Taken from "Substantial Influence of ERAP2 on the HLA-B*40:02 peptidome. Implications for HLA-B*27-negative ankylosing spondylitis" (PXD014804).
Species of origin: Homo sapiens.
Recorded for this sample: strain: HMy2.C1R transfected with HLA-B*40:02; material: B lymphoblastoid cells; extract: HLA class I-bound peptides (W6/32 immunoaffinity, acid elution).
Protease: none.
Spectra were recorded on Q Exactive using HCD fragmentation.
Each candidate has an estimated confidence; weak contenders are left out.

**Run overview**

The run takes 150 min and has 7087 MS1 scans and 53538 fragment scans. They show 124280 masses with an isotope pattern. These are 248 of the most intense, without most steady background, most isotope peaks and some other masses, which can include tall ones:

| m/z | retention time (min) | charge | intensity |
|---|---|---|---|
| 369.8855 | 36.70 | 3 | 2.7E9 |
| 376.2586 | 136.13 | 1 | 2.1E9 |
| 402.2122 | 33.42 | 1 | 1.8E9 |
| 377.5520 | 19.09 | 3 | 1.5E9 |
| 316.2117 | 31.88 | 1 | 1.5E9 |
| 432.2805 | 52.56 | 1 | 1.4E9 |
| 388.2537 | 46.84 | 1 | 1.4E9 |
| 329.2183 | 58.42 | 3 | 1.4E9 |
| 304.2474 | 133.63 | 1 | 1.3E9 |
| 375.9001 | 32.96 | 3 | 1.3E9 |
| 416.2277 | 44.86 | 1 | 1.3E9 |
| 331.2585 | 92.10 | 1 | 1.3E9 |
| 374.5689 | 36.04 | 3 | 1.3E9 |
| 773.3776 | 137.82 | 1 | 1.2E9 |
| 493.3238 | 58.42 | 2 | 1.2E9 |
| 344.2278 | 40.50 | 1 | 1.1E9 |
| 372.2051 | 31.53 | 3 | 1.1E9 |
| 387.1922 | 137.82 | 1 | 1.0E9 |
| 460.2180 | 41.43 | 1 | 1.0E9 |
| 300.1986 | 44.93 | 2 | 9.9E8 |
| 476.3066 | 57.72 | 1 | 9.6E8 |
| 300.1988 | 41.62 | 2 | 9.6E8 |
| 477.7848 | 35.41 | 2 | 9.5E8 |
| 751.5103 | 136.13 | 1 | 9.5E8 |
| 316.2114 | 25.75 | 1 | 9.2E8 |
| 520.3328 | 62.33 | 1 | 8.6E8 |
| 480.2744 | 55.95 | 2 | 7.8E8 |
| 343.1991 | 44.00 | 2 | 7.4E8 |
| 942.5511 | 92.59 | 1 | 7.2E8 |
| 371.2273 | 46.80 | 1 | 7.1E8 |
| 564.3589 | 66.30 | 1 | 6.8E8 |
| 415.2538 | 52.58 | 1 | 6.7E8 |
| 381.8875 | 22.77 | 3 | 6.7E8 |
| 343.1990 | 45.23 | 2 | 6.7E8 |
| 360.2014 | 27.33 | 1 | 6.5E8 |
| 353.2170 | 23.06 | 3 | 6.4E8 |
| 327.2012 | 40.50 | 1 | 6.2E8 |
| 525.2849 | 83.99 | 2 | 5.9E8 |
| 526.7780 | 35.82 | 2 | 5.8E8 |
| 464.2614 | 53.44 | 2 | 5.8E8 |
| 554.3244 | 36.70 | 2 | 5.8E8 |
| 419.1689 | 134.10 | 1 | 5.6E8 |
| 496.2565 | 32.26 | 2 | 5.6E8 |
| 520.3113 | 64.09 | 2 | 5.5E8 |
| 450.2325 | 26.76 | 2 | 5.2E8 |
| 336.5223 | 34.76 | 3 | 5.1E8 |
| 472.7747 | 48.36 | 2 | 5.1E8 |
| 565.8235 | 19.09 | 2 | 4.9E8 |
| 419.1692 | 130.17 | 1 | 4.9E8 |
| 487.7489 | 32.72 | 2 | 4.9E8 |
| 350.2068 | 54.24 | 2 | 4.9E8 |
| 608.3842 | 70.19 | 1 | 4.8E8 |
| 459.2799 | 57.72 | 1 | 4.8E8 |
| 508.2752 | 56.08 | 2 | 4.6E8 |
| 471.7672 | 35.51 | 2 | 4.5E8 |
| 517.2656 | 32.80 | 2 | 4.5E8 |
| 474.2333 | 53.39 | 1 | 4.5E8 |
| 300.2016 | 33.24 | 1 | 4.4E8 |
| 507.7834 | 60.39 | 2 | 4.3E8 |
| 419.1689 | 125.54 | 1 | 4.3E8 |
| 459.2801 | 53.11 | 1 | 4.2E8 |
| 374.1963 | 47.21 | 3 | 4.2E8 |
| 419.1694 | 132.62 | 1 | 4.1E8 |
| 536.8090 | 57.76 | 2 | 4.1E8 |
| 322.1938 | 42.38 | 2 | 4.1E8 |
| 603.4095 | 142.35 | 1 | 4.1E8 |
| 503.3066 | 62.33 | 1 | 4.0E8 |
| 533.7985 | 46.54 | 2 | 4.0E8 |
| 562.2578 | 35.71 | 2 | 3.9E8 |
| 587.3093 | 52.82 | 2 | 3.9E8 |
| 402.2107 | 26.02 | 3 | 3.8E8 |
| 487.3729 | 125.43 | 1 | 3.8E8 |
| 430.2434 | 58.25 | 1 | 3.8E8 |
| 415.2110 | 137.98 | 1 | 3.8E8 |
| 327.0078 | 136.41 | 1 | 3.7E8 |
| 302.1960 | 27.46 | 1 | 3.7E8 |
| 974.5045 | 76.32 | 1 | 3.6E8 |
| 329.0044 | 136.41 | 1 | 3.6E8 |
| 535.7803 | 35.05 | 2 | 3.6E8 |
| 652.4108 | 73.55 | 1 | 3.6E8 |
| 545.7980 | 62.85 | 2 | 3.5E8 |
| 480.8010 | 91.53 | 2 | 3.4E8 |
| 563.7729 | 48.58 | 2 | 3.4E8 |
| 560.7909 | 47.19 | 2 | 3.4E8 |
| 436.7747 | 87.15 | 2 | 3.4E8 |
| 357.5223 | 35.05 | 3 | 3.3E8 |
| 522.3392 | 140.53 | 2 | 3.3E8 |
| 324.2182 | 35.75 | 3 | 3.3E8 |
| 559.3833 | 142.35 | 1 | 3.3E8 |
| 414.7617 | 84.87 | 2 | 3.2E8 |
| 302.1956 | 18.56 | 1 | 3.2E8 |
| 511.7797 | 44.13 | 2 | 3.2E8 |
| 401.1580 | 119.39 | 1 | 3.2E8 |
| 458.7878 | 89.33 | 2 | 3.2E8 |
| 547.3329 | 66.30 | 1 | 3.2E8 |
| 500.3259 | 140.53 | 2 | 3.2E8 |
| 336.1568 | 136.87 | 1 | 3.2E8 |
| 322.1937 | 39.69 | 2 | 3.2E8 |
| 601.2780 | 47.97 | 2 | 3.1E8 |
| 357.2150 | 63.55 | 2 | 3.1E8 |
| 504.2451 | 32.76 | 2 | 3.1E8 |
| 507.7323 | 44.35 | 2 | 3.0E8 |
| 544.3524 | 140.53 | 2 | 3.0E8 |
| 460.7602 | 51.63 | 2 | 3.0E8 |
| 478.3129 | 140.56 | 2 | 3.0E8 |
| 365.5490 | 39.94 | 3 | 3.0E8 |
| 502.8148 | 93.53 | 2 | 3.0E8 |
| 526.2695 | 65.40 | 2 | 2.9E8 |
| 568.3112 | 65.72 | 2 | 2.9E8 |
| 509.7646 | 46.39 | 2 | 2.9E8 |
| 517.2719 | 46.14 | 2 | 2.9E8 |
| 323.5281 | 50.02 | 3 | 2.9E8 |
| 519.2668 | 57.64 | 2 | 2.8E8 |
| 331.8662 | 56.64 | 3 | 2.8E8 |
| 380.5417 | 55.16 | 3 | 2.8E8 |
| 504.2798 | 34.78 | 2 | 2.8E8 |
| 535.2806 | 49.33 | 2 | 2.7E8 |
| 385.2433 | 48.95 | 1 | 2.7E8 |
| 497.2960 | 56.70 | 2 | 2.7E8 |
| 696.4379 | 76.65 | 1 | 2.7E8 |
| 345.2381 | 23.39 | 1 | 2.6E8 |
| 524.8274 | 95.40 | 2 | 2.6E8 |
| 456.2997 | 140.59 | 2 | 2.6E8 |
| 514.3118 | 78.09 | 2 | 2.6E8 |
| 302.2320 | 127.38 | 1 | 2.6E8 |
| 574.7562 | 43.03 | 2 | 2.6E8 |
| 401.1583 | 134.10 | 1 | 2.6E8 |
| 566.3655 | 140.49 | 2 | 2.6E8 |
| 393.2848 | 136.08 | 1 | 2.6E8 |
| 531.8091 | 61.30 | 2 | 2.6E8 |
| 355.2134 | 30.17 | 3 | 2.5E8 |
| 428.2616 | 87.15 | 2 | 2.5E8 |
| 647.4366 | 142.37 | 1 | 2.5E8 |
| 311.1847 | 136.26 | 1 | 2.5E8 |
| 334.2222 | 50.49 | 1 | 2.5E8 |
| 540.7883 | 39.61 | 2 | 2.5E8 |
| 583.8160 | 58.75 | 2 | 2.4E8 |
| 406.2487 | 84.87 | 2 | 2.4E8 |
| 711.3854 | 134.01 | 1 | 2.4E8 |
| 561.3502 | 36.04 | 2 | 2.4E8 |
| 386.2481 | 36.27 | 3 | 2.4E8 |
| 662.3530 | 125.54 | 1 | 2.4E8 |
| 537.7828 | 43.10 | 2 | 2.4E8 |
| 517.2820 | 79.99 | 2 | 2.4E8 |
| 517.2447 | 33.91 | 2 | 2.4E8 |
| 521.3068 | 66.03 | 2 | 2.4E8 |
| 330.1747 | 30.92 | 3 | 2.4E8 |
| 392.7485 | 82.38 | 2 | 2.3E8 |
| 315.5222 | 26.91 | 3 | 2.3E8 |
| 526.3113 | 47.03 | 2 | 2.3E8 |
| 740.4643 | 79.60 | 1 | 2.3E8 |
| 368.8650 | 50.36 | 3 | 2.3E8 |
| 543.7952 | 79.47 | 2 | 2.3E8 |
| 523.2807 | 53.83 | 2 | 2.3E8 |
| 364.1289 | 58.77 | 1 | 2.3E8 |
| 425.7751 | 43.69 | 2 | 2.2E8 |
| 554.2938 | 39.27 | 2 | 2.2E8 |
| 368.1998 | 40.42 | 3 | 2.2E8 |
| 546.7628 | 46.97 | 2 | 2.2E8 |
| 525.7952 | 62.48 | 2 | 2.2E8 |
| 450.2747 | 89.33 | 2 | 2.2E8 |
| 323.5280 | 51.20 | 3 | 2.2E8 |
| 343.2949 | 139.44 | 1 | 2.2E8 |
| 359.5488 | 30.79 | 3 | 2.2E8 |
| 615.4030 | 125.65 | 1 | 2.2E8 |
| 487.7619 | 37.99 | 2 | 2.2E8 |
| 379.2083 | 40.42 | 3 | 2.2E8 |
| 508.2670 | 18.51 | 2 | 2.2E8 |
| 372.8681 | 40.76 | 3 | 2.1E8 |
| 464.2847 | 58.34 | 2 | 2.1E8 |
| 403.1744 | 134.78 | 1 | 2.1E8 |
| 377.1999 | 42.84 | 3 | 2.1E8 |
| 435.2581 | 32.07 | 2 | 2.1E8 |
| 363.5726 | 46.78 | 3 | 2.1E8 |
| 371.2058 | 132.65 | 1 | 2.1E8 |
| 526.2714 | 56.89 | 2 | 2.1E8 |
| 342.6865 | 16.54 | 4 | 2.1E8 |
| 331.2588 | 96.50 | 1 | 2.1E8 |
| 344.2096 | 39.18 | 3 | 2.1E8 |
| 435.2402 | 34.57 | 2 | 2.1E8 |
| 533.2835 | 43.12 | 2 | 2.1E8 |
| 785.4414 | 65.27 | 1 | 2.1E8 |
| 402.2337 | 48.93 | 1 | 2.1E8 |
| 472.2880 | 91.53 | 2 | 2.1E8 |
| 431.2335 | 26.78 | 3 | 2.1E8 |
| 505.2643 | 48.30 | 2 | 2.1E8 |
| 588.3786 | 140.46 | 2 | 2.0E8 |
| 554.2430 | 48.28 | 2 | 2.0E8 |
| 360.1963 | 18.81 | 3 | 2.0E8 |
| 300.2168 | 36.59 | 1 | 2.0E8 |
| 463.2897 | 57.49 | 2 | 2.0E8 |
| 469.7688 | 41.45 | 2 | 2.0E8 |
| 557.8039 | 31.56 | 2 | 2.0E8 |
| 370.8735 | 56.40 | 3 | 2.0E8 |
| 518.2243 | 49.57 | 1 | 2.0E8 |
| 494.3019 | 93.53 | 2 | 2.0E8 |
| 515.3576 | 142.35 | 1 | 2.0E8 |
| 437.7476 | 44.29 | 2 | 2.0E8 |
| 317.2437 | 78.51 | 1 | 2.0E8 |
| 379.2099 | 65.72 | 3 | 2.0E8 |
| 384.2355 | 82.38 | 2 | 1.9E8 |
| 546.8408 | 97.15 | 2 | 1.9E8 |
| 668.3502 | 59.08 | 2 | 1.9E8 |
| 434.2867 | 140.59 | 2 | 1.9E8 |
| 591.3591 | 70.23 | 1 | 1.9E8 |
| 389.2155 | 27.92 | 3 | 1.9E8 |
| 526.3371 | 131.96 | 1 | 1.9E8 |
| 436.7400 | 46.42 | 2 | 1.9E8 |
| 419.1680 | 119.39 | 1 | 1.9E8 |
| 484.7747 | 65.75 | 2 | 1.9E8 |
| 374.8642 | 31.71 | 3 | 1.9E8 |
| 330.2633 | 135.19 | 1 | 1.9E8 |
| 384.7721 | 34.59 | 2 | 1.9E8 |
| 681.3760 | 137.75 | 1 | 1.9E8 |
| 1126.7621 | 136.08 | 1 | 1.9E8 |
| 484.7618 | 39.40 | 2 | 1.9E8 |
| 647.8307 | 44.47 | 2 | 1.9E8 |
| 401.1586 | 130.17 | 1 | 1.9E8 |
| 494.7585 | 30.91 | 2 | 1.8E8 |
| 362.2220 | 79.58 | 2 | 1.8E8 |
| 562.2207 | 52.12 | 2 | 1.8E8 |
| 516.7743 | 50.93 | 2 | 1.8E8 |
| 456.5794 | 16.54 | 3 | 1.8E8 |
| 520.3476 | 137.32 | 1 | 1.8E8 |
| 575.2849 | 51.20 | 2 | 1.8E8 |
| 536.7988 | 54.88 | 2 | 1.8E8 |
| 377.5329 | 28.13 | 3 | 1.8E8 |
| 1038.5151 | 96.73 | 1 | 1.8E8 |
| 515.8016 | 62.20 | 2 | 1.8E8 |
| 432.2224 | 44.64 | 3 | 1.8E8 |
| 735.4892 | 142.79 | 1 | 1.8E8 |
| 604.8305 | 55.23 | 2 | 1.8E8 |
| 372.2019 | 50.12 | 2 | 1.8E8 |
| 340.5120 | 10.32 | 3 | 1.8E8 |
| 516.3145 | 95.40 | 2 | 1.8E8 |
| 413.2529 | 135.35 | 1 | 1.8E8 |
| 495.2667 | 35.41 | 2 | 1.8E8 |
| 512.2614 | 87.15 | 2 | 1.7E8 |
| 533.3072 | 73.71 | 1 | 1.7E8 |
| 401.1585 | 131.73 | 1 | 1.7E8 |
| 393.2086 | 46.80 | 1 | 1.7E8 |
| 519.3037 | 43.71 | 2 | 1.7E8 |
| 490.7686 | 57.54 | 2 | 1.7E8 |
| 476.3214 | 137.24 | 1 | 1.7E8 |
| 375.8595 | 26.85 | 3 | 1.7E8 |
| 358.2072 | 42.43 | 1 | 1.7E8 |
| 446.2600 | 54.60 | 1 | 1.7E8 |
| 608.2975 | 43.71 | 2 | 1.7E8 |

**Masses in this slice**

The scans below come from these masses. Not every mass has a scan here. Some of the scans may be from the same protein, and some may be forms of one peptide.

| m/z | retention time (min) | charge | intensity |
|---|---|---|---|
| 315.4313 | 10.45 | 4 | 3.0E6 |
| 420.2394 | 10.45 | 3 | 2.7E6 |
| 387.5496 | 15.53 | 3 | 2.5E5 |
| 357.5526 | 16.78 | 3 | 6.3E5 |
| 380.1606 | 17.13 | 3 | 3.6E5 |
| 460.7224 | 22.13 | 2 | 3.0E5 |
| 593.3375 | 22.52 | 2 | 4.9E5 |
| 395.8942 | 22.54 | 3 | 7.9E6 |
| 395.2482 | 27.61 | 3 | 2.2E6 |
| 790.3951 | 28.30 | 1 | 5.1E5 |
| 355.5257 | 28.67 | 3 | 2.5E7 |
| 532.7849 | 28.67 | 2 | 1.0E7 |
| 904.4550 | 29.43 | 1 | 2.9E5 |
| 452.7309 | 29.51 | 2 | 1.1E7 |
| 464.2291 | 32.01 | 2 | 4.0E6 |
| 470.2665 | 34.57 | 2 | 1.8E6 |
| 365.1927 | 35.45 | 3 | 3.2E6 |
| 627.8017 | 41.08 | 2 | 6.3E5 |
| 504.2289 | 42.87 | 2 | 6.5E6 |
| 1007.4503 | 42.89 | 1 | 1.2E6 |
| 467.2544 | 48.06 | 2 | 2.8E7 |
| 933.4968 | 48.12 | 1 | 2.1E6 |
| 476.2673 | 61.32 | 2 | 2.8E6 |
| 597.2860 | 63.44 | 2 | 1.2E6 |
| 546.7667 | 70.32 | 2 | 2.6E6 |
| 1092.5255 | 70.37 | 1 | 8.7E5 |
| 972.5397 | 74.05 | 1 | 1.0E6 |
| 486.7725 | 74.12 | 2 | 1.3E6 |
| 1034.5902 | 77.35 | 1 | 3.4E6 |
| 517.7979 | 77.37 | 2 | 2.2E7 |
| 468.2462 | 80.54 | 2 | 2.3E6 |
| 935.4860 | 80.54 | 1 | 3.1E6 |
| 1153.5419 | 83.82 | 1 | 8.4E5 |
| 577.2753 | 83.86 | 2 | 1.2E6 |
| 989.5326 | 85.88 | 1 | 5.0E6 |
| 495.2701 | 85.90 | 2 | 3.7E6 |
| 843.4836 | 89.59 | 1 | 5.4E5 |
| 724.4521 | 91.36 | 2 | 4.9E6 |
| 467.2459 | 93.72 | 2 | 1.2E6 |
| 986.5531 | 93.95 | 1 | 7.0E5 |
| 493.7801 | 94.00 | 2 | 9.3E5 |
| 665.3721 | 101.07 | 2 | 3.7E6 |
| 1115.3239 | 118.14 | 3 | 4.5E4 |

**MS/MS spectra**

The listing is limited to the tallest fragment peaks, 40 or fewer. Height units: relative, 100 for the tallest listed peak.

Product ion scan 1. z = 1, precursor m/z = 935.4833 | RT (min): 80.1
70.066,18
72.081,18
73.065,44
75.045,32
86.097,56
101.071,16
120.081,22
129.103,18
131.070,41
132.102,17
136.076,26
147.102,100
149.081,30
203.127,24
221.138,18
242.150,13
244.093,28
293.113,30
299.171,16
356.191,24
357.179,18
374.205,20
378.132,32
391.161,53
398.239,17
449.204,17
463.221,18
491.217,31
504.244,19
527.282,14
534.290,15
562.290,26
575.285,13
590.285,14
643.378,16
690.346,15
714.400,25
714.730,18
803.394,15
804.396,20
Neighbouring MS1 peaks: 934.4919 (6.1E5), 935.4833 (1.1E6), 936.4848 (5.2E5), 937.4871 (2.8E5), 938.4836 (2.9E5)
Marked peaks: 132.102 y1 +L; 374.205 y3 +QN; 643.378 y6 +VGL; 293.113 b2 +YE; 449.204 b4 +VG; 562.290 b5 +L; 690.346 b6 +Q; 804.396 b7 +N; 356.191 y3-18; 527.282 y5-17; 534.290 a5; 299.171 int GLQ; 398.239 int VGLQ; 72.081 immonium V; 86.097 immonium L/I; 101.071 immonium Q; 136.076 immonium Y
First choice: YEVGLQNL
P(correct): 99%
Also possible: n/a
Protein: ATPase MORC2 (MORC2, Q9Y6X9)

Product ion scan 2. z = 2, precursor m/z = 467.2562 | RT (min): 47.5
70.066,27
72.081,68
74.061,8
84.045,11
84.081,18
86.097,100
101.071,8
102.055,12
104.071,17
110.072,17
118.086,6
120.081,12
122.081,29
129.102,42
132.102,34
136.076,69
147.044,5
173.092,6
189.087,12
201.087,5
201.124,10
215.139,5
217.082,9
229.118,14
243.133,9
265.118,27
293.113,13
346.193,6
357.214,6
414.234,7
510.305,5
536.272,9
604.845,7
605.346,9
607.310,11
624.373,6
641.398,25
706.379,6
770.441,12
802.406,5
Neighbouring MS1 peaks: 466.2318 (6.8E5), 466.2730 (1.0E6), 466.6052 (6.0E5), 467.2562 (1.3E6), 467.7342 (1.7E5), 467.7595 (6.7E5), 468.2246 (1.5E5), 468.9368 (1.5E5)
Marked peaks: 132.102 y1 +L; 357.214 y3 +PQ; 414.234 y4 +G; 641.398 y6 +KV; 770.441 y7 +E; 293.113 b2 +YE; 802.406 b7; 243.133 y2-17; 624.373 y6-17; 265.118 a2; 70.066 immonium P; 72.081 immonium V; 84.045 immonium E-18; 84.081 immonium K-17; 86.097 immonium L/I; 101.071 immonium Q; 102.055 immonium E; 136.076 immonium Y
First choice: YEKVGPQL
P(correct): 99%
Also possible: n/a
Protein: ATPase MORC2 (MORC2, Q9Y6X9)

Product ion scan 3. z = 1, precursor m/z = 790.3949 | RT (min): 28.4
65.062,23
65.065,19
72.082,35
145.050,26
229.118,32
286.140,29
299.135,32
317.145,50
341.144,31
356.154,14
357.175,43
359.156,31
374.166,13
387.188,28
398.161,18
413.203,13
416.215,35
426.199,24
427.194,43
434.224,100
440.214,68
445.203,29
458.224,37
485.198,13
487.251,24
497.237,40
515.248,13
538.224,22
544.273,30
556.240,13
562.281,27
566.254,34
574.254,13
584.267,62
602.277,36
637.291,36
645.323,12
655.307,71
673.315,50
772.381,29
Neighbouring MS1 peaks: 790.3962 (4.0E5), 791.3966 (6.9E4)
Marked peaks: 434.224 y5; 562.281 y7 +GA; 229.118 b2 +VE; 286.140 b3 +G; 357.175 b4 +A; 458.224 b5 +T; 515.248 b6 +G; 602.277 b7 +S; 673.315 b8 +A; 416.215 y5-18; 487.251 y6-18; 544.273 y7-18; 440.214 b5-18; 497.237 b6-18; 584.267 b7-18; 655.307 b8-18; 645.323 a8; 772.381 parent-18; 317.145 int ATGS; 359.156 int EGAT; 72.082 immonium V
First choice: VEGATGSAV
P(correct): 99%
Also possible: n/a
Protein: Ubiquitin-associated protein 2-like (UBAP2L, Q14157)

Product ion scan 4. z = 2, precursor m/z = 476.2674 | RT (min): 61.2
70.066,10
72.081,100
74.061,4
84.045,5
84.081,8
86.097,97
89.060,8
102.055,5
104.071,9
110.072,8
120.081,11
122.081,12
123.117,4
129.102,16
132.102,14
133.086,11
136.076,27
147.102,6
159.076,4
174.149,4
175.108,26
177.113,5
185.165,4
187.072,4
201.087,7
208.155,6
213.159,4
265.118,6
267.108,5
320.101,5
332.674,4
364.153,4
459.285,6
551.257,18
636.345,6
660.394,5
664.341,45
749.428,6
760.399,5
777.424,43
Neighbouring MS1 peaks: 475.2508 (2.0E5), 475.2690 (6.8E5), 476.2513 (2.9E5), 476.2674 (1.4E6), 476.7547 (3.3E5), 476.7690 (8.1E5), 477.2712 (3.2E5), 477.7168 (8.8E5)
Marked peaks: 175.108 y2 +VG; 267.108 b2 +HE; 551.257 b5 +ING; 664.341 b6 +L; 332.674 b6^2; 777.424 b7 +L; 760.399 b7-17; 636.345 a6; 749.428 a7; 185.165 int LV-28; 213.159 int LV; 72.081 immonium V; 84.045 immonium E-18; 86.097 immonium L/I; 102.055 immonium E; 110.072 immonium H
First choice: HEINGLLVG
P(correct): 75%
Also possible: n/a
Protein: Endonuclease III-like protein 1 (NTHL1, P78549), if the peptide is right

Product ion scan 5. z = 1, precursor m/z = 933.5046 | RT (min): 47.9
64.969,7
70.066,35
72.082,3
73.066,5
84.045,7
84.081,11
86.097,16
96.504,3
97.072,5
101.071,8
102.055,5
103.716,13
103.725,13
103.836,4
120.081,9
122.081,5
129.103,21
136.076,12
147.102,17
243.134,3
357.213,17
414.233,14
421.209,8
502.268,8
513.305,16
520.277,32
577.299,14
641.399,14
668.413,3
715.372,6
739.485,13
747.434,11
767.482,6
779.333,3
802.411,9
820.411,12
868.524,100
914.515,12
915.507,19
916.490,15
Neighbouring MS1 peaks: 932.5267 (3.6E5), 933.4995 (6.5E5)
The same neutral mass as scan 2, at another charge and at about the same time. Recurring here: scan 2's b7, y3, y4 and y6.
Marked peaks: 357.213 y3 +PQL; 414.233 y4 +G; 513.305 y5 +V; 641.399 y6 +K; 421.209 b3 +YEK; 520.277 b4 +V; 577.299 b5 +G; 802.411 b7 +PQ; 502.268 b4-18; 70.066 immonium P; 72.082 immonium V; 84.045 immonium E-18; 84.081 immonium K-17; 86.097 immonium L/I; 101.071 immonium Q; 102.055 immonium E; 136.076 immonium Y
First choice: YEKVGPQL
P(correct): 99%
Also possible: n/a
Protein: ATPase MORC2 (MORC2, Q9Y6X9)

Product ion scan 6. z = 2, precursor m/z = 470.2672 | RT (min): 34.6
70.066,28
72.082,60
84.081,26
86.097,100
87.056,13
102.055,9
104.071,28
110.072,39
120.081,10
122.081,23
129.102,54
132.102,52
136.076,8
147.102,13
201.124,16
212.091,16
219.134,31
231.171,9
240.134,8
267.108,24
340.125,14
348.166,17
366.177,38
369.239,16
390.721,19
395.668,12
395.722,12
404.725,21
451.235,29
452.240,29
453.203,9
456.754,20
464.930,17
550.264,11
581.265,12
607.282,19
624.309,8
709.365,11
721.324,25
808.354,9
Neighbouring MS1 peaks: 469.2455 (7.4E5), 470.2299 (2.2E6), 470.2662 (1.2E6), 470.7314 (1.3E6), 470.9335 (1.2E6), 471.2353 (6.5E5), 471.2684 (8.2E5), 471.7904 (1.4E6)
Marked peaks: 132.102 y1 +L; 231.171 y2 +V; 369.239 y6^2; 340.125 b3 +SDH; 453.203 b4 +I; 581.265 b5 +Q; 709.365 b6 +K; 404.725 b7^2 +V; 72.082 immonium V; 84.081 immonium K-17; 86.097 immonium L/I; 110.072 immonium H
First choice: SDHIQKVL
P(correct): 99%
Also possible: n/a
Protein: Coatomer subunit gamma-2 (COPG2, Q9UBF2)
Probable co-eluting peptide: HEVPSGNSL (2+), giving 219.134 y2; 267.108 b2; 366.177 b3; 550.264 b5; 607.282 b6; 721.324 b7; 808.354 b8

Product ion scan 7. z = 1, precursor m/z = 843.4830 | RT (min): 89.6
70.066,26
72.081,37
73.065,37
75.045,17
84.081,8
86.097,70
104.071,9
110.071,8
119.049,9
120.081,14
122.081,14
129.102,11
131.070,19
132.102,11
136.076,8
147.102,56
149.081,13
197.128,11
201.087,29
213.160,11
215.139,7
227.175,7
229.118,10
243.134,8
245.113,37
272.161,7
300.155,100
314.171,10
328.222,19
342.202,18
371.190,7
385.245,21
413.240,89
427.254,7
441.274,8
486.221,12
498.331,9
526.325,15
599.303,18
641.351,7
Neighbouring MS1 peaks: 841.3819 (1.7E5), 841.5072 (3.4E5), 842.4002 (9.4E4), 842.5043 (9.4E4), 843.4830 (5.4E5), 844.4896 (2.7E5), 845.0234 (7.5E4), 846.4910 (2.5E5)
Marked peaks: 132.102 y1 +L; 201.087 b2 +AE; 300.155 b3 +V; 413.240 b4 +L; 526.325 b5 +I; 641.351 b6 +D; 272.161 a3; 385.245 a4; 498.331 a5; 213.160 int VL; 227.175 int LI; 229.118 int EV; 342.202 int EVL; 441.274 int VLID; 72.081 immonium V; 86.097 immonium L/I
First choice: AEVLIDAL
P(correct): 80%
Also possible: LDIALDAL (prob. 10%)
The fragments do not clearly separate these candidates.
Protein: Beta-catenin-like protein 1 (CTNNBL1, Q8WYA6), if the peptide is right

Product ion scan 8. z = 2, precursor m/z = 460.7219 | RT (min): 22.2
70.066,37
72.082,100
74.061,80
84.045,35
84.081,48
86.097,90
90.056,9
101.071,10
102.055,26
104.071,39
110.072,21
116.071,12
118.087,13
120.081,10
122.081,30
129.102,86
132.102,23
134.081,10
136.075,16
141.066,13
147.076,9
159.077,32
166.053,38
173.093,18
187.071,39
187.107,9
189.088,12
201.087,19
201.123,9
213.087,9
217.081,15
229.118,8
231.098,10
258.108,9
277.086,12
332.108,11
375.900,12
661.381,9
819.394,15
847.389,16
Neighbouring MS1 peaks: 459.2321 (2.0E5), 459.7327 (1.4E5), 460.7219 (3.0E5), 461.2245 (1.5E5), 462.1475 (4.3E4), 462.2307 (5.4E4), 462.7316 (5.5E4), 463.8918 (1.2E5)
Marked peaks: 118.087 y1 +V; 819.394 y8; 217.081 b2 +TD; 74.061 a1; 189.088 a2; 70.066 immonium P; 72.082 immonium V; 86.097 immonium L/I; 120.081 immonium F
First choice: TDLGGFDPV
P(correct): 50%
Also possible: n/a
Protein: Tetraspanin-5 (TSPAN5, P62079), if the peptide is right

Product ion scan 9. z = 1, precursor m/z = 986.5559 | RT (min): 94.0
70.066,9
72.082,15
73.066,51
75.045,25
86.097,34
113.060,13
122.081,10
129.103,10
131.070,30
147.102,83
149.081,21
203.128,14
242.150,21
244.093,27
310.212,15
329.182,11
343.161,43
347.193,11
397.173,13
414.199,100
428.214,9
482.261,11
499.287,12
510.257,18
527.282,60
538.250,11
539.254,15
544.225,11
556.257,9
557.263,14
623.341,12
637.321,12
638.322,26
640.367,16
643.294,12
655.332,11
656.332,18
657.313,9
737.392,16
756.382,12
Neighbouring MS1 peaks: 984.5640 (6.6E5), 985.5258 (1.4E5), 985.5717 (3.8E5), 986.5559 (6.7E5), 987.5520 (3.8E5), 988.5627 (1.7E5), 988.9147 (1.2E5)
Marked peaks: 347.193 y3 +QSL; 244.093 b2 +NE; 343.161 b3 +V; 414.199 b4 +A; 527.282 b5 +I; 640.367 b6 +L; 329.182 y3-18; 397.173 b4-17; 510.257 b5-17; 623.341 b6-17; 499.287 a5; 242.150 int LQ; 72.082 immonium V; 86.097 immonium L/I
First choice: NEVAILQSL
P(correct): 99%
Also possible: n/a
Protein: Serine/threonine-protein kinase D2 (PRKD2, Q9BZL6)

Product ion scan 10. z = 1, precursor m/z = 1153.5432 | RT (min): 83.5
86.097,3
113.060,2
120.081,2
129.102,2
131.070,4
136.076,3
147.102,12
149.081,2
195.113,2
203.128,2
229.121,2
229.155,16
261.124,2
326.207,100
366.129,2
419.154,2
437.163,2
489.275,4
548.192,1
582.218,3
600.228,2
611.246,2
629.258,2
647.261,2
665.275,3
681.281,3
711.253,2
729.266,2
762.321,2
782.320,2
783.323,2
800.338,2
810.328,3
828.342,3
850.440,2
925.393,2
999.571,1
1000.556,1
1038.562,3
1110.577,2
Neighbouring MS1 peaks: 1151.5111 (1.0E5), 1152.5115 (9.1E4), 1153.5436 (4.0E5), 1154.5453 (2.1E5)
Marked peaks: 229.155 y2 +PL; 326.207 y3 +P; 489.275 y4 +Y; 229.121 b2 +VE; 665.275 b6; 828.342 b7 +Y; 925.393 b8 +P; 647.261 b6-18; 810.328 b7-18; 195.113 int PP; 261.124 int YP; 366.129 int SDY; 437.163 int SFSD; 86.097 immonium L/I; 120.081 immonium F; 136.076 immonium Y
First choice: VESFSDYPPL
P(correct): 90%
Also possible: n/a
Protein: Elongation factor 1-alpha 1 (EEF1A1, P68104) (or a close relative)

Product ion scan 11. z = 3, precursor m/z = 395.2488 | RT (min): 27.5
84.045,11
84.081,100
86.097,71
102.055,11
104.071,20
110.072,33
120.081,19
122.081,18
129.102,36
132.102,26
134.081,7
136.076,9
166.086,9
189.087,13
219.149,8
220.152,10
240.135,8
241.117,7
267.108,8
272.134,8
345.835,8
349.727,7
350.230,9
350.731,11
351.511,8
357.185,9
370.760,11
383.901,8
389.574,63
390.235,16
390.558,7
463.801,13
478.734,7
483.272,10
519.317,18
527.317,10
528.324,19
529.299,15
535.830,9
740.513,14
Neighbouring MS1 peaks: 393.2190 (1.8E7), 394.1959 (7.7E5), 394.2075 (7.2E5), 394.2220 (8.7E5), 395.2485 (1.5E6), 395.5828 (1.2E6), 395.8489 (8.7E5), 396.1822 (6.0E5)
Marked peaks: 132.102 y1 +L; 740.513 y6; 370.760 y6^2; 463.801 y7^2 +W; 528.324 y8^2 +E; 519.317 y8-18^2; 240.135 b2-18; 241.117 b2-17; 389.574 parent-17^3; 84.045 immonium E-18; 84.081 immonium K-17; 86.097 immonium L/I; 102.055 immonium E
First choice: KEWPKRKVL
P(correct): 99%
Also possible: n/a
Protein: Zinc finger protein 512 (ZNF512, Q96ME7)

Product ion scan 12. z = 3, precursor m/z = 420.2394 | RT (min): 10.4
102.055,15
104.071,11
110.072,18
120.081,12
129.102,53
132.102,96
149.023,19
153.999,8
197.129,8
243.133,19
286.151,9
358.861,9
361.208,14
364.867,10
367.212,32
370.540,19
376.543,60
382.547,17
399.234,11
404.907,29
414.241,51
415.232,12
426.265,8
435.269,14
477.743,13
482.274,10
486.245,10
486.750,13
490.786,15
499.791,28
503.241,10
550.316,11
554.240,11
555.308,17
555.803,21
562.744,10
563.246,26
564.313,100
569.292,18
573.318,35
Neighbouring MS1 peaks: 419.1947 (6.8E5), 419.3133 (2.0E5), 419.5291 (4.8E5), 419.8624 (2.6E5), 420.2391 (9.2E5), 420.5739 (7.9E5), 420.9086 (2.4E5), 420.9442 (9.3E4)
Marked peaks: 132.102 y1 +L; 286.151 b2 +RE; 435.269 b7^2; 499.791 b8^2 +E; 564.313 b9^2 +E; 243.133 y2-18; 426.265 b7-18^2; 490.786 b8-18^2; 555.308 b9-18^2; 555.803 b9-17^2; 102.055 immonium E
First choice: REKAKKQEEL
P(correct): 90%
Also possible: n/a
Protein: Protein KRI1 homolog (KRI1, Q8N9T8)

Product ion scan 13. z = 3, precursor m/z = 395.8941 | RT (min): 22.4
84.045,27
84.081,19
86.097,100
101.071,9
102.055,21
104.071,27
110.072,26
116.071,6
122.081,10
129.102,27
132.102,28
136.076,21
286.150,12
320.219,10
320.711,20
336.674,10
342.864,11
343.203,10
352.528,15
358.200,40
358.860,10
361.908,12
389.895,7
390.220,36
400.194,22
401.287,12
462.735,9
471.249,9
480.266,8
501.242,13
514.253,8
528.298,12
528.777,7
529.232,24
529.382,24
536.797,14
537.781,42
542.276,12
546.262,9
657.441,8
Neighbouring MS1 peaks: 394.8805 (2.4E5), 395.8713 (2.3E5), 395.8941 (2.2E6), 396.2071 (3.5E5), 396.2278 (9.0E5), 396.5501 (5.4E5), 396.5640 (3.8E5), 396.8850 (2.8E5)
Marked peaks: 132.102 y1 +L; 401.287 y3 +RI; 529.382 y4 +K; 657.441 y5 +Q; 286.150 b2 +RE; 400.194 b3 +N; 529.232 b4 +E; 471.249 b7^2 +QKR; 320.711 y5-17^2; 462.735 b7-17^2; 501.242 a4; 389.895 parent-18^3; 390.220 parent-17^3; 84.045 immonium E-18; 84.081 immonium K-17; 86.097 immonium L/I; 101.071 immonium Q; 102.055 immonium E
First choice: RENEQKRIL
P(correct): 99%
Also possible: n/a
Protein: Beta-catenin-like protein 1 (CTNNBL1, Q8WYA6)

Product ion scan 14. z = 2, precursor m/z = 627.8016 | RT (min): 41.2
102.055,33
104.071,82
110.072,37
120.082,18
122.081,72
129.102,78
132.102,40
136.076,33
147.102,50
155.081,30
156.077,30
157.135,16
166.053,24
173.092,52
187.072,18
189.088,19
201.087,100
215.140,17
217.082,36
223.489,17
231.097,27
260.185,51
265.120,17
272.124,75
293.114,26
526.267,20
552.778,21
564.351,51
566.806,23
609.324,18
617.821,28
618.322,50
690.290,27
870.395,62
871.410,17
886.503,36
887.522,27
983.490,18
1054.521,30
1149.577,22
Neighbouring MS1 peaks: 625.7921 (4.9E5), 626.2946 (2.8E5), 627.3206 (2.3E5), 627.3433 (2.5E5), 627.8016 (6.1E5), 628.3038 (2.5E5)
Marked peaks: 132.102 y1 +L; 526.267 y4 +HQE; 870.395 y7 +SQE; 983.490 y8 +I; 1054.521 y9 +A; 201.087 b2 +AE; 272.124 b3 +A; 173.092 a2; 102.055 immonium E; 110.072 immonium H
First choice: AEAISQEHQEL
P(correct): 99%
Also possible: n/a
Protein: Centrosomal protein of 95 kDa (CEP95, Q96GE4)

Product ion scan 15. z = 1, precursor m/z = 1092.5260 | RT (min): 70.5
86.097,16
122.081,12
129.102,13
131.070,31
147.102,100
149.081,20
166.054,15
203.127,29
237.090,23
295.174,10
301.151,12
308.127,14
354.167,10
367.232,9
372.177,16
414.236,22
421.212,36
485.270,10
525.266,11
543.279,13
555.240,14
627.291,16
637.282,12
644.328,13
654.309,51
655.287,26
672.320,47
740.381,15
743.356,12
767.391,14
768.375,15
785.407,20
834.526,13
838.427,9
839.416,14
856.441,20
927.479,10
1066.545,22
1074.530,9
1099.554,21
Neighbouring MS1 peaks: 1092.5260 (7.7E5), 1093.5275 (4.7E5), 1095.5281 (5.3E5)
Marked peaks: 166.054 y1 +M(ox); 237.090 y2 +A; 308.127 y3 +A; 421.212 y4 +L; 372.177 b3 +EEL; 672.320 b6 +SNV; 785.407 b7 +L; 856.441 b8 +A; 927.479 b9 +A; 555.240 b5-18; 654.309 b6-18; 767.391 b7-18; 768.375 b7-17; 838.427 b8-18; 839.416 b8-17; 644.328 a6; 301.151 int SNV; 414.236 int LSNV; 86.097 immonium L/I
First choice: EELSNVLAAM(ox)
P(correct): 99%
Also possible: n/a
Protein: Large ribosomal subunit protein eL36 (RPL36, Q9Y3U8)

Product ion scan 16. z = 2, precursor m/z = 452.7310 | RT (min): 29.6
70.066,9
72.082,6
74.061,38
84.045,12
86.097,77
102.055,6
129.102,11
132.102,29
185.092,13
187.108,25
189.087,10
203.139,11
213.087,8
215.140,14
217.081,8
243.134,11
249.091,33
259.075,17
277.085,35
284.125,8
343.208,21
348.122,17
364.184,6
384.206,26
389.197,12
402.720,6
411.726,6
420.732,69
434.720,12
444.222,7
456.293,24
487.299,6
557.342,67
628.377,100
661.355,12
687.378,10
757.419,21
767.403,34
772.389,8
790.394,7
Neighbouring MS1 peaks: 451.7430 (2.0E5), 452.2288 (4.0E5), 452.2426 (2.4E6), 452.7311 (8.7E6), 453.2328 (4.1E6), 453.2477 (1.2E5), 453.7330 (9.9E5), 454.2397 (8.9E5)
Marked peaks: 132.102 y1 +L; 557.342 y5; 628.377 y6 +A; 757.419 y7 +E; 277.085 b2 +M(ox)E; 348.122 b3 +A; 215.140 y2-18; 213.087 b2-64; 259.075 b2-18; 284.125 b3-64; 249.091 a2; 420.732 parent-64^2; 444.222 parent-17^2; 70.066 immonium P; 74.061 immonium T; 84.045 immonium E-18; 86.097 immonium L/I; 102.055 immonium E
First choice: M(ox)EAAPRTL
P(correct): 99%
Also possible: n/a
Protein: T-box transcription factor TBX6 (TBX6, O95947)

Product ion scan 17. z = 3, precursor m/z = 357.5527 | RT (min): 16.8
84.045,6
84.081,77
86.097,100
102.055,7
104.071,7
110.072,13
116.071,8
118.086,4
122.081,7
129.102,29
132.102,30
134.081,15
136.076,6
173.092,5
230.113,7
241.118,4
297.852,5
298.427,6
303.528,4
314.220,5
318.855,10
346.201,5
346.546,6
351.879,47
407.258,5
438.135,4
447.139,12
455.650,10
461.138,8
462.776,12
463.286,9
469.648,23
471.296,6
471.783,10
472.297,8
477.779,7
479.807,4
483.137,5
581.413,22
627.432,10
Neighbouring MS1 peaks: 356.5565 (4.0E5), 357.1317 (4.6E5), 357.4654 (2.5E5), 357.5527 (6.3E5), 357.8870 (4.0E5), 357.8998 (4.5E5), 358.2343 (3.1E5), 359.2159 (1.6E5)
Compared with scan 11, this peptide measures about 113.09 Da lighter. Shifted by that mass, divided by the ion's charge: scan 11's y6 to 627.432 (y5 here), y6^2 to 314.220 (y5^2 here), y7^2 to 407.258 (y6^2 here), y8^2 to 471.783 (y7^2 here).
Marked peaks: 118.086 y1 +V; 627.432 y5; 314.220 y5^2; 407.258 y6^2 +W; 471.783 y7^2 +E; 462.776 y7-18^2; 241.118 b2-17; 351.879 parent-17^3; 84.045 immonium E-18; 84.081 immonium K-17; 102.055 immonium E
First choice: KEWPKRKV
P(correct): 90%
Also possible: n/a
Protein: Zinc finger protein 512 (ZNF512, Q96ME7)

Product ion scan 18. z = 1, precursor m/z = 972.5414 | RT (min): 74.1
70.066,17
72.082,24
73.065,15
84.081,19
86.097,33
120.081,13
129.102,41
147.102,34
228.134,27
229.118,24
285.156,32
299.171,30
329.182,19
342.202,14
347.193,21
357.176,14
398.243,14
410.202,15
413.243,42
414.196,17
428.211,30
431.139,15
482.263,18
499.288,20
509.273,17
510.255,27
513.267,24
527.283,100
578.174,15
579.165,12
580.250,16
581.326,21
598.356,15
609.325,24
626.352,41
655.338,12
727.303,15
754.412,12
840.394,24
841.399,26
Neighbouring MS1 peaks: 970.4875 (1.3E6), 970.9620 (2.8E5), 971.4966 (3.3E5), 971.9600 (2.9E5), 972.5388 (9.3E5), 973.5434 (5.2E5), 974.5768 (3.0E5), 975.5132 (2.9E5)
Marked peaks: 347.193 y3 +QSL; 229.118 b2 +VE; 342.202 b3 +L; 527.283 b5 +NA; 626.352 b6 +V; 754.412 b7 +Q; 329.182 y3-18; 499.288 y5-18; 509.273 b5-18; 510.255 b5-17; 609.325 b6-17; 598.356 a6; 285.156 int NAV; 299.171 int LNA; 357.176 int ELN; 398.243 int LNAV; 428.211 int ELNA; 72.082 immonium V; 86.097 immonium L/I
First choice: VELNAVQSL
P(correct): 90%
Also possible: NEIIGVQSL (prob. 5%)
The fragments do not clearly separate these candidates.
Protein: Beta-catenin-like protein 1 (CTNNBL1, Q8WYA6)

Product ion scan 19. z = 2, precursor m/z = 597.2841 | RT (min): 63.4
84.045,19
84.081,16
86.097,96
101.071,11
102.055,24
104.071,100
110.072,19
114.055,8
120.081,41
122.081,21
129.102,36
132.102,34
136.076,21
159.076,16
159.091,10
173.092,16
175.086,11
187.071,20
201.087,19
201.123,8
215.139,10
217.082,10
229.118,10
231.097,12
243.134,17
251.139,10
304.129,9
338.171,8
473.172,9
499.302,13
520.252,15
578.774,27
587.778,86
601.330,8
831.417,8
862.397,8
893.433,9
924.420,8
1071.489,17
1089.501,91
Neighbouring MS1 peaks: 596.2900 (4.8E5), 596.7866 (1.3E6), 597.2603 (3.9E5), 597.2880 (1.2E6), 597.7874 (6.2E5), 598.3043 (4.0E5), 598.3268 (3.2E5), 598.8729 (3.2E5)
Marked peaks: none
First choice: no confident match

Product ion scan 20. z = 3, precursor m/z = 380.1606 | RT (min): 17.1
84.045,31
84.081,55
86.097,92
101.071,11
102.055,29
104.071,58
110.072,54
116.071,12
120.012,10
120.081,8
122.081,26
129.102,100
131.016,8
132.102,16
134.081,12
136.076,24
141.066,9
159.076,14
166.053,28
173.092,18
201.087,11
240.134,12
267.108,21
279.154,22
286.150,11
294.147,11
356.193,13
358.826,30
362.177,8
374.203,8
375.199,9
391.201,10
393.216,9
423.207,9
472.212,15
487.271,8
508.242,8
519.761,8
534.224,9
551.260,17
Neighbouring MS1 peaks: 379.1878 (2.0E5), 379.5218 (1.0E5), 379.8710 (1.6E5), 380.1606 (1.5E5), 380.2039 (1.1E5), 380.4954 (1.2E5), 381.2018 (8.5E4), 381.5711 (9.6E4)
Marked peaks: none
First choice: no reliable match

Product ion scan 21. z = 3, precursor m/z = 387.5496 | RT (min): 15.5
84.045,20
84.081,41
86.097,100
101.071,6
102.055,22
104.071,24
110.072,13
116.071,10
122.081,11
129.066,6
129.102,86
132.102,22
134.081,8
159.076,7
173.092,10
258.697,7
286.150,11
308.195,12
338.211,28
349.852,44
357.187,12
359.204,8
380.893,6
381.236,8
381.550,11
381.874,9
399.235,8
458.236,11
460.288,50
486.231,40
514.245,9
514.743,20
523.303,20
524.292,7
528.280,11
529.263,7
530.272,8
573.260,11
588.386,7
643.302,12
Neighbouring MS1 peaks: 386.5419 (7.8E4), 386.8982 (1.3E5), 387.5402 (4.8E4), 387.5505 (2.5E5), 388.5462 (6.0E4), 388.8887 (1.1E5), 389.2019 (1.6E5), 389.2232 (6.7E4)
Marked peaks: 132.102 y1 +L; 460.288 y4 +ART; 588.386 y5 +K; 338.211 y6^2 +S; 286.150 b2 +RE; 357.187 b3 +A; 486.231 b4 +E; 573.260 b5 +S; 458.236 a4; 381.550 parent-18^3; 381.874 parent-17^3; 84.045 immonium E-18; 84.081 immonium K-17; 86.097 immonium L/I; 102.055 immonium E
First choice: REAESKARTL
P(correct): 99%
Also possible: n/a
Protein: ATPase MORC2 (MORC2, Q9Y6X9)

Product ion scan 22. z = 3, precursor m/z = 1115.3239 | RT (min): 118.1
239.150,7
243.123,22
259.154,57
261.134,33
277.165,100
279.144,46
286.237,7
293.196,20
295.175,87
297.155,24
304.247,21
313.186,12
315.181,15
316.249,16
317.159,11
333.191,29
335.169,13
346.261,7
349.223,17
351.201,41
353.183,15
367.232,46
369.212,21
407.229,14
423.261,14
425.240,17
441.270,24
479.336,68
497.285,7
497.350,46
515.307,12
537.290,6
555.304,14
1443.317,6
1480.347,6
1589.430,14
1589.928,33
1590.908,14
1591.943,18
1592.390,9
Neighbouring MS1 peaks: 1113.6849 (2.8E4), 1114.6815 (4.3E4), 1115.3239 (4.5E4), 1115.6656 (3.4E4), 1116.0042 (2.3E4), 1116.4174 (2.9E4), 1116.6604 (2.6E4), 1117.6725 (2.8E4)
Marked peaks: none
First choice: no reliable match

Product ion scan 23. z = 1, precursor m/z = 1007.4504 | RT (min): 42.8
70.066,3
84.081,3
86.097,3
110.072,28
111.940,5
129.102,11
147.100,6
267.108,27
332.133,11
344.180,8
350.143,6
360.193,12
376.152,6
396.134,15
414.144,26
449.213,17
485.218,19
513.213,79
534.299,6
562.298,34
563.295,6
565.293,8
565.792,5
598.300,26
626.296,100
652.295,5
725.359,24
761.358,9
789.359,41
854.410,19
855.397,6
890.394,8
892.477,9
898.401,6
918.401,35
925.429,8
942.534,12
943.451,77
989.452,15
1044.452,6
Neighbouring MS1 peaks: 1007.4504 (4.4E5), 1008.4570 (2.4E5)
Marked peaks: 267.108 b2 +HE; 414.144 b3 +M(ox); 513.213 b4 +V; 626.296 b5 +I; 789.359 b6 +Y; 918.401 b7 +E; 350.143 b3-64; 449.213 b4-64; 562.298 b5-64; 725.359 b6-64; 485.218 a4; 598.300 a5; 943.451 parent-64; 360.193 int M(ox)VI; 376.152 int EM(ox)V; 86.097 immonium L/I; 110.072 immonium H
First choice: HEM(ox)VIYEA
P(correct): 99%
Also possible: n/a
Protein: Coatomer subunit gamma-2 (COPG2, Q9UBF2)

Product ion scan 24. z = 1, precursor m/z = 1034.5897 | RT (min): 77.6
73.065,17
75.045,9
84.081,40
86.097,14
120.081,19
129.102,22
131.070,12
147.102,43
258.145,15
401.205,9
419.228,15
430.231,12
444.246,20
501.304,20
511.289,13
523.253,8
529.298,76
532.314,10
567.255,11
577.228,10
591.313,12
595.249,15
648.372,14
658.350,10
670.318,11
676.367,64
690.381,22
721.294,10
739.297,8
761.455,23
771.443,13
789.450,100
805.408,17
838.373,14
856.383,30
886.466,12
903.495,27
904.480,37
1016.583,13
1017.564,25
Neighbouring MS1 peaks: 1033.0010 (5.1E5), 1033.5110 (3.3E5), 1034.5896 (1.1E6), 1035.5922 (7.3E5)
Marked peaks: 258.145 b2 +KE; 430.231 b4 +TA; 529.298 b5 +V; 676.367 b6 +F; 789.450 b7 +I; 903.495 b8 +N; 511.289 b5-18; 658.350 b6-18; 771.443 b7-18; 886.466 b8-17; 501.304 a5; 648.372 a6; 761.455 a7; 1016.583 parent-18; 1017.564 parent-17; 401.205 int ETAV; 419.228 int TAVF; 84.081 immonium K-17; 86.097 immonium L/I; 120.081 immonium F
First choice: KETAVFINI
P(correct): 99%
Also possible: n/a
Protein: Glyoxylate reductase/hydroxypyruvate reductase (GRHPR, Q9UBQ7)

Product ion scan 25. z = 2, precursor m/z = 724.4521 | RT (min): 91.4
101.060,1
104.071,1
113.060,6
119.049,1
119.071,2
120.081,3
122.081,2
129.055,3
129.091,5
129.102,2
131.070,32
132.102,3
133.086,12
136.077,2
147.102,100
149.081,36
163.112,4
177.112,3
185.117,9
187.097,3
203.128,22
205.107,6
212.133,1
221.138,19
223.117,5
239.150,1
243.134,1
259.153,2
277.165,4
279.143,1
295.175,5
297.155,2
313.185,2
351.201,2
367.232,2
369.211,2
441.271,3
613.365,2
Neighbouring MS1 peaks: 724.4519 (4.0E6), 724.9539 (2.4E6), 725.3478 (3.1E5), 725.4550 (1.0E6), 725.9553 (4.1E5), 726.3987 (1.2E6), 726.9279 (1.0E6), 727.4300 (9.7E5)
Marked peaks: none
First choice: no confident match

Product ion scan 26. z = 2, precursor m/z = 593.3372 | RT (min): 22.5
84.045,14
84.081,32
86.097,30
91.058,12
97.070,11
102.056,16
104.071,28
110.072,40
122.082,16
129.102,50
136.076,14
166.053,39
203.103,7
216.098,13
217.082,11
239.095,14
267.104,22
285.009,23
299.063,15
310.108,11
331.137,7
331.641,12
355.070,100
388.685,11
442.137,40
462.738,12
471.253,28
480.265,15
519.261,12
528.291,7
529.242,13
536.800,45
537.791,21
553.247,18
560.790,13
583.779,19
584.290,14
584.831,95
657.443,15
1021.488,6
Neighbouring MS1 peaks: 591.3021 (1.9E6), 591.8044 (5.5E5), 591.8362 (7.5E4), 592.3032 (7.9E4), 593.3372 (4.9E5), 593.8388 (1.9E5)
Same neutral mass as scan 13, in a different charge state and at about the same time. Shared peaks include that scan's b4, b7^2 and y5.
Marked peaks: 657.443 y5; 529.242 b4; 471.253 b7^2 +QKR; 462.738 b7-17^2; 584.831 parent-17^2; 84.045 immonium E-18; 84.081 immonium K-17; 86.097 immonium L/I; 102.056 immonium E
First choice: RENEQKRIL
P(correct): 80%
Also possible: n/a
Protein: Beta-catenin-like protein 1 (CTNNBL1, Q8WYA6), if the peptide is right

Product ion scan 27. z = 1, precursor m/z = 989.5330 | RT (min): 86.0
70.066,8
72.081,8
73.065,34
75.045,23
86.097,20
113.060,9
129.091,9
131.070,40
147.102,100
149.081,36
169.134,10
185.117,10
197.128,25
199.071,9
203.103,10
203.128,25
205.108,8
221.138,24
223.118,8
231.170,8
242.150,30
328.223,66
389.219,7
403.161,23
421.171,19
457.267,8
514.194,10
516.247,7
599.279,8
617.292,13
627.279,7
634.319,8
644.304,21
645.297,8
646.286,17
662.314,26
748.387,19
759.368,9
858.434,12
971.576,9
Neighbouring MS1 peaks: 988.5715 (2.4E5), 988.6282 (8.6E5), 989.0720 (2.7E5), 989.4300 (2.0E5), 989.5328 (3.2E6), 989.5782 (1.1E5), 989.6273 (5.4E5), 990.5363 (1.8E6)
Marked peaks: 231.170 y2 +VL; 328.223 y3 +P; 457.267 y4 +E; 748.387 y7 +FGS; 242.150 b2 +LQ; 389.219 b3 +F; 662.314 b6 +GSE; 759.368 b7 +P; 858.434 b8 +V; 516.247 b5-17; 644.304 b6-18; 634.319 a6; 421.171 int FGSE; 70.066 immonium P; 72.081 immonium V; 86.097 immonium L/I
First choice: LQFGSEPVL
P(correct): 98%
Also possible: n/a
Protein: Ubiquitin-associated protein 2-like (UBAP2L, Q14157)

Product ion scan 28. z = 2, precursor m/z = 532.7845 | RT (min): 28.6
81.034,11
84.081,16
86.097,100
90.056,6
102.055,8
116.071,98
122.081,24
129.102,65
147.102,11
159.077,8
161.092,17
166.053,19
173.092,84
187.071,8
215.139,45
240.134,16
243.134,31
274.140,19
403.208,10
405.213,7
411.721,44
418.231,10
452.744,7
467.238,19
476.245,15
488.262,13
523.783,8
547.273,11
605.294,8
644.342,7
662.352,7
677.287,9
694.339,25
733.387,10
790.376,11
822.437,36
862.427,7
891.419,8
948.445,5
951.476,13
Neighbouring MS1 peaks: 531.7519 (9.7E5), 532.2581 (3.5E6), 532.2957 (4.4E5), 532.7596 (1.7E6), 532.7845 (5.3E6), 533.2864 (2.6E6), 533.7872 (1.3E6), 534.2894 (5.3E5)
Marked peaks: 90.056 y1 +A; 161.092 y2 +A; 418.231 y4 +KE; 547.273 y5 +E; 274.140 y5^2; 694.339 y6 +F; 822.437 y7 +K; 411.721 y7^2; 951.476 y8 +E; 476.245 y8^2; 243.134 b2 +IE; 452.744 b7^2; 488.262 b8^2 +A; 403.208 y7-17^2; 467.238 y8-18^2; 215.139 a2; 523.783 parent-18^2; 405.213 int EKF; 84.081 immonium K-17; 86.097 immonium L/I; 102.055 immonium E
First choice: IEKFEKEAA
P(correct): 99%
Also possible: n/a
Protein: Elongation factor 1-alpha 1 (EEF1A1, P68104) (or a close relative)

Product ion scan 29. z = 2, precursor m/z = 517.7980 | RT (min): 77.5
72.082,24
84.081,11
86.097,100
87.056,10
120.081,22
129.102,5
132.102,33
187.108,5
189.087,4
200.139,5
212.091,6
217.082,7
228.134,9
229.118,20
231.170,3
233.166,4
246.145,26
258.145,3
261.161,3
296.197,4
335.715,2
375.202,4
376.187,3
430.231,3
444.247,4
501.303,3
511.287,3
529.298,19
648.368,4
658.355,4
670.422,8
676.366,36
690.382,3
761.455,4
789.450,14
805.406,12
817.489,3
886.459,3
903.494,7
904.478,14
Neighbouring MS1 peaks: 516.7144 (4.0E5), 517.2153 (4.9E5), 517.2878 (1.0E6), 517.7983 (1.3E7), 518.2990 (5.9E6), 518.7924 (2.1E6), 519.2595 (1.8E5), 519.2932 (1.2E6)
Same neutral mass as scan 24, at another charge and at about the same time. Shared peaks include that scan's b2, b4, b5, b6, b7 and b8.
Marked peaks: 132.102 y1 +I; 246.145 y2 +N; 258.145 b2 +KE; 430.231 b4 +TA; 529.298 b5 +V; 676.366 b6 +F; 789.450 b7 +I; 903.494 b8 +N; 228.134 y2-18; 229.118 y2-17; 511.287 b5-18; 658.355 b6-18; 886.459 b8-17; 501.303 a5; 648.368 a6; 761.455 a7; 233.166 int FI-28; 261.161 int FI; 375.202 int FIN; 72.082 immonium V; 84.081 immonium K-17; 86.097 immonium L/I; 87.056 immonium N; 120.081 immonium F
First choice: KETAVFINI
P(correct): 99%
Also possible: n/a
Protein: Glyoxylate reductase/hydroxypyruvate reductase (GRHPR, Q9UBQ7)

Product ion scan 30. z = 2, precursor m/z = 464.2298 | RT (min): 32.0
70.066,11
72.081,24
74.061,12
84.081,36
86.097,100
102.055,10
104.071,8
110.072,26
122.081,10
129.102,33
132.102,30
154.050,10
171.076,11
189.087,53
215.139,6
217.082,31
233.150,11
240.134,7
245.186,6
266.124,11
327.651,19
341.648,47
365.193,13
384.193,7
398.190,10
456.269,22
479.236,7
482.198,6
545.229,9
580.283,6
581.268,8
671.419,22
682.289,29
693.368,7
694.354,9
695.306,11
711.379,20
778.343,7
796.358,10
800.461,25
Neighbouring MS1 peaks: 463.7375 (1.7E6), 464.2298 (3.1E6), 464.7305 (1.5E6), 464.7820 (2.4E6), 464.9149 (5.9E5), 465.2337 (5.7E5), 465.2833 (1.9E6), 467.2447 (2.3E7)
Marked peaks: 132.102 y1 +L; 233.150 y2 +T; 711.379 y7; 217.082 b2 +SE; 482.198 b5 +GAH; 581.268 b6 +V; 695.306 b7 +N; 796.358 b8 +T; 215.139 y2-18; 693.368 y7-18; 694.354 y7-17; 778.343 b8-18; 189.087 a2; 266.124 int GAH; 365.193 int GAHV; 72.081 immonium V; 74.061 immonium T; 86.097 immonium L/I; 102.055 immonium E; 110.072 immonium H
First choice: SEGAHVNTL
P(correct): 99%
Also possible: n/a
Protein: Protein PHTF1 (PHTF1, Q9UMS5)

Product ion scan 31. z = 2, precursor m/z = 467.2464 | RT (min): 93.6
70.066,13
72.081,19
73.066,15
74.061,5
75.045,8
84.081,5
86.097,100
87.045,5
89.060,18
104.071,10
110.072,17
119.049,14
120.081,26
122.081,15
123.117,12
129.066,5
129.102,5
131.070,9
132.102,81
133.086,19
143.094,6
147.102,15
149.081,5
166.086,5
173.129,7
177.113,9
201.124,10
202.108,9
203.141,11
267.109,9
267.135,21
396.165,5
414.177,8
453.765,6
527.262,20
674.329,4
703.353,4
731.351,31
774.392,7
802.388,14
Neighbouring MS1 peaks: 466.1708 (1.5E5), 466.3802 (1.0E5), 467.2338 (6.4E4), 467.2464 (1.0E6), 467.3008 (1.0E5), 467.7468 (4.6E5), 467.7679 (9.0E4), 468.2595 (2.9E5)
Marked peaks: 132.102 y1 +L; 203.141 y2 +A; 267.109 b2 +HE; 414.177 b3 +F; 527.262 b4 +L; 674.329 b5 +F; 731.351 b6 +G; 802.388 b7 +A; 396.165 b3-18; 703.353 a6; 774.392 a7; 129.066 int GA; 86.097 immonium L/I; 110.072 immonium H; 120.081 immonium F
First choice: HEFLFGAL
P(correct): 99%
Also possible: n/a
Protein: ATPase MORC2 (MORC2, Q9Y6X9)

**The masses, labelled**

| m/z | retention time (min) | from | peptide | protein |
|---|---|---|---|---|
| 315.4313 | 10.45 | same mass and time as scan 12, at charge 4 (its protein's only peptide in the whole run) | REKAKKQEEL | KRI1 (rests on one peptide) |
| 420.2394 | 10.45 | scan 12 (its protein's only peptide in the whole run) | REKAKKQEEL | KRI1 (rests on one peptide) |
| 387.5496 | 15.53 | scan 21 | REAESKARTL | MORC2 |
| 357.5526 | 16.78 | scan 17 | KEWPKRKV | ZNF512 |
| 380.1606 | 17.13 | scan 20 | unlabelled | - |
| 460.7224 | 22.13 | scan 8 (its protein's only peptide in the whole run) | TDLGGFDPV (uncertain) | TSPAN5, if the peptide is right (rests on one peptide) |
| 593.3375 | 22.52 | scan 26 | RENEQKRIL (uncertain) | CTNNBL1, if the peptide is right |
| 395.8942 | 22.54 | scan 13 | RENEQKRIL | CTNNBL1 |
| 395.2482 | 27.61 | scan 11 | KEWPKRKVL | ZNF512 |
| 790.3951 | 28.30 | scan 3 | VEGATGSAV | UBAP2L |
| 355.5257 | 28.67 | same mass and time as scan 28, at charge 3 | IEKFEKEAA | EEF1A1 (or a close relative) |
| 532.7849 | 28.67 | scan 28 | IEKFEKEAA | EEF1A1 (or a close relative) |
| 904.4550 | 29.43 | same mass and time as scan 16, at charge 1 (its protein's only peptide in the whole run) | M(ox)EAAPRTL | TBX6 (rests on one peptide) |
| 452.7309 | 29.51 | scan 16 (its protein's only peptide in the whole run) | M(ox)EAAPRTL | TBX6 (rests on one peptide) |
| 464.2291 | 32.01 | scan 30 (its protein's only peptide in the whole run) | SEGAHVNTL | PHTF1 (rests on one peptide) |
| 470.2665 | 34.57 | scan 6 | SDHIQKVL | COPG2 |
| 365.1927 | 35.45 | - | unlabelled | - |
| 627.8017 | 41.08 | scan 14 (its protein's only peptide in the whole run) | AEAISQEHQEL | CEP95 (rests on one peptide) |
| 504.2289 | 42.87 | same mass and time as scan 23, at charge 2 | HEM(ox)VIYEA | COPG2 |
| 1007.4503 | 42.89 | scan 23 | HEM(ox)VIYEA | COPG2 |
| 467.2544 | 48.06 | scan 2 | YEKVGPQL | MORC2 |
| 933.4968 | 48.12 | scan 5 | YEKVGPQL | MORC2 |
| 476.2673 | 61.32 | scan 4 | HEINGLLVG (uncertain) | NTHL1, if the peptide is right |
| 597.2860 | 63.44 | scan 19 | unlabelled | - |
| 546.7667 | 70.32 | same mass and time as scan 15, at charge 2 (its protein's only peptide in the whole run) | EELSNVLAAM(ox) | RPL36 (rests on one peptide) |
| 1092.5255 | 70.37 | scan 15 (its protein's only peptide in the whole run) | EELSNVLAAM(ox) | RPL36 (rests on one peptide) |
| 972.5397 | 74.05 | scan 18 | VELNAVQSL | CTNNBL1 |
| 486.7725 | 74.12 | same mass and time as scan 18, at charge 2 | VELNAVQSL | CTNNBL1 |
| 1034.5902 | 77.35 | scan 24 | KETAVFINI | GRHPR |
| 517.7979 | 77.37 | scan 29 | KETAVFINI | GRHPR |
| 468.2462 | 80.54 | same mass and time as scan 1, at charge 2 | YEVGLQNL | MORC2 |
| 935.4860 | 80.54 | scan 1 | YEVGLQNL | MORC2 |
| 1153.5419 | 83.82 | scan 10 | VESFSDYPPL | EEF1A1 (or a close relative) |
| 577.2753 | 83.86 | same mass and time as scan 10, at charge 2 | VESFSDYPPL | EEF1A1 (or a close relative) |
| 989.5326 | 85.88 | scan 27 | LQFGSEPVL | UBAP2L |
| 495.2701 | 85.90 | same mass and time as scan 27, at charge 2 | LQFGSEPVL | UBAP2L |
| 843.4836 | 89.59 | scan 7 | AEVLIDAL (uncertain) | CTNNBL1, if the peptide is right |
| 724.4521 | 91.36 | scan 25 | unlabelled | - |
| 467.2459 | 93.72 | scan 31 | HEFLFGAL | MORC2 |
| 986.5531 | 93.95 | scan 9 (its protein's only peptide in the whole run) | NEVAILQSL | PRKD2 (rests on one peptide) |
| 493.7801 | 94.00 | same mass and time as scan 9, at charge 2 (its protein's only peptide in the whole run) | NEVAILQSL | PRKD2 (rests on one peptide) |
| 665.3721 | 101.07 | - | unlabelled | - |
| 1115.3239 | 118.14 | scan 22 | unlabelled | - |

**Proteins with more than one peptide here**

- Scans 1, 2, 5, 21 and 31: 4 peptides of ATPase MORC2 (MORC2, Q9Y6X9). These scans cover residues 26-33, 307-316, 394-401 and 954-961 of its 1032 residues.
- Scans 3 and 27: 2 peptides of Ubiquitin-associated protein 2-like (UBAP2L, Q14157). These scans cover residues 521-529 and 635-643 of its 1087 residues.
- Scans 6 and 23: 2 peptides of Coatomer subunit gamma-2 (COPG2, Q9UBF2). These scans cover residues 263-270 and 758-765 of its 871 residues.
- Scans 10 and 28: 2 peptides of Elongation factor 1-alpha 1 (EEF1A1, P68104). These scans cover residues 39-47 and 412-421 of its 462 residues. Each could also come from a close relative.
- Scans 11 and 17: 2 peptides of Zinc finger protein 512 (ZNF512, Q96ME7). These scans cover residues 360-368 of its 567 residues.
- Scans 13 and 18: 2 peptides of Beta-catenin-like protein 1 (CTNNBL1, Q8WYA6). These scans cover residues 138-146 and 549-557 of its 563 residues. Scans 7 and 26 may belong here too.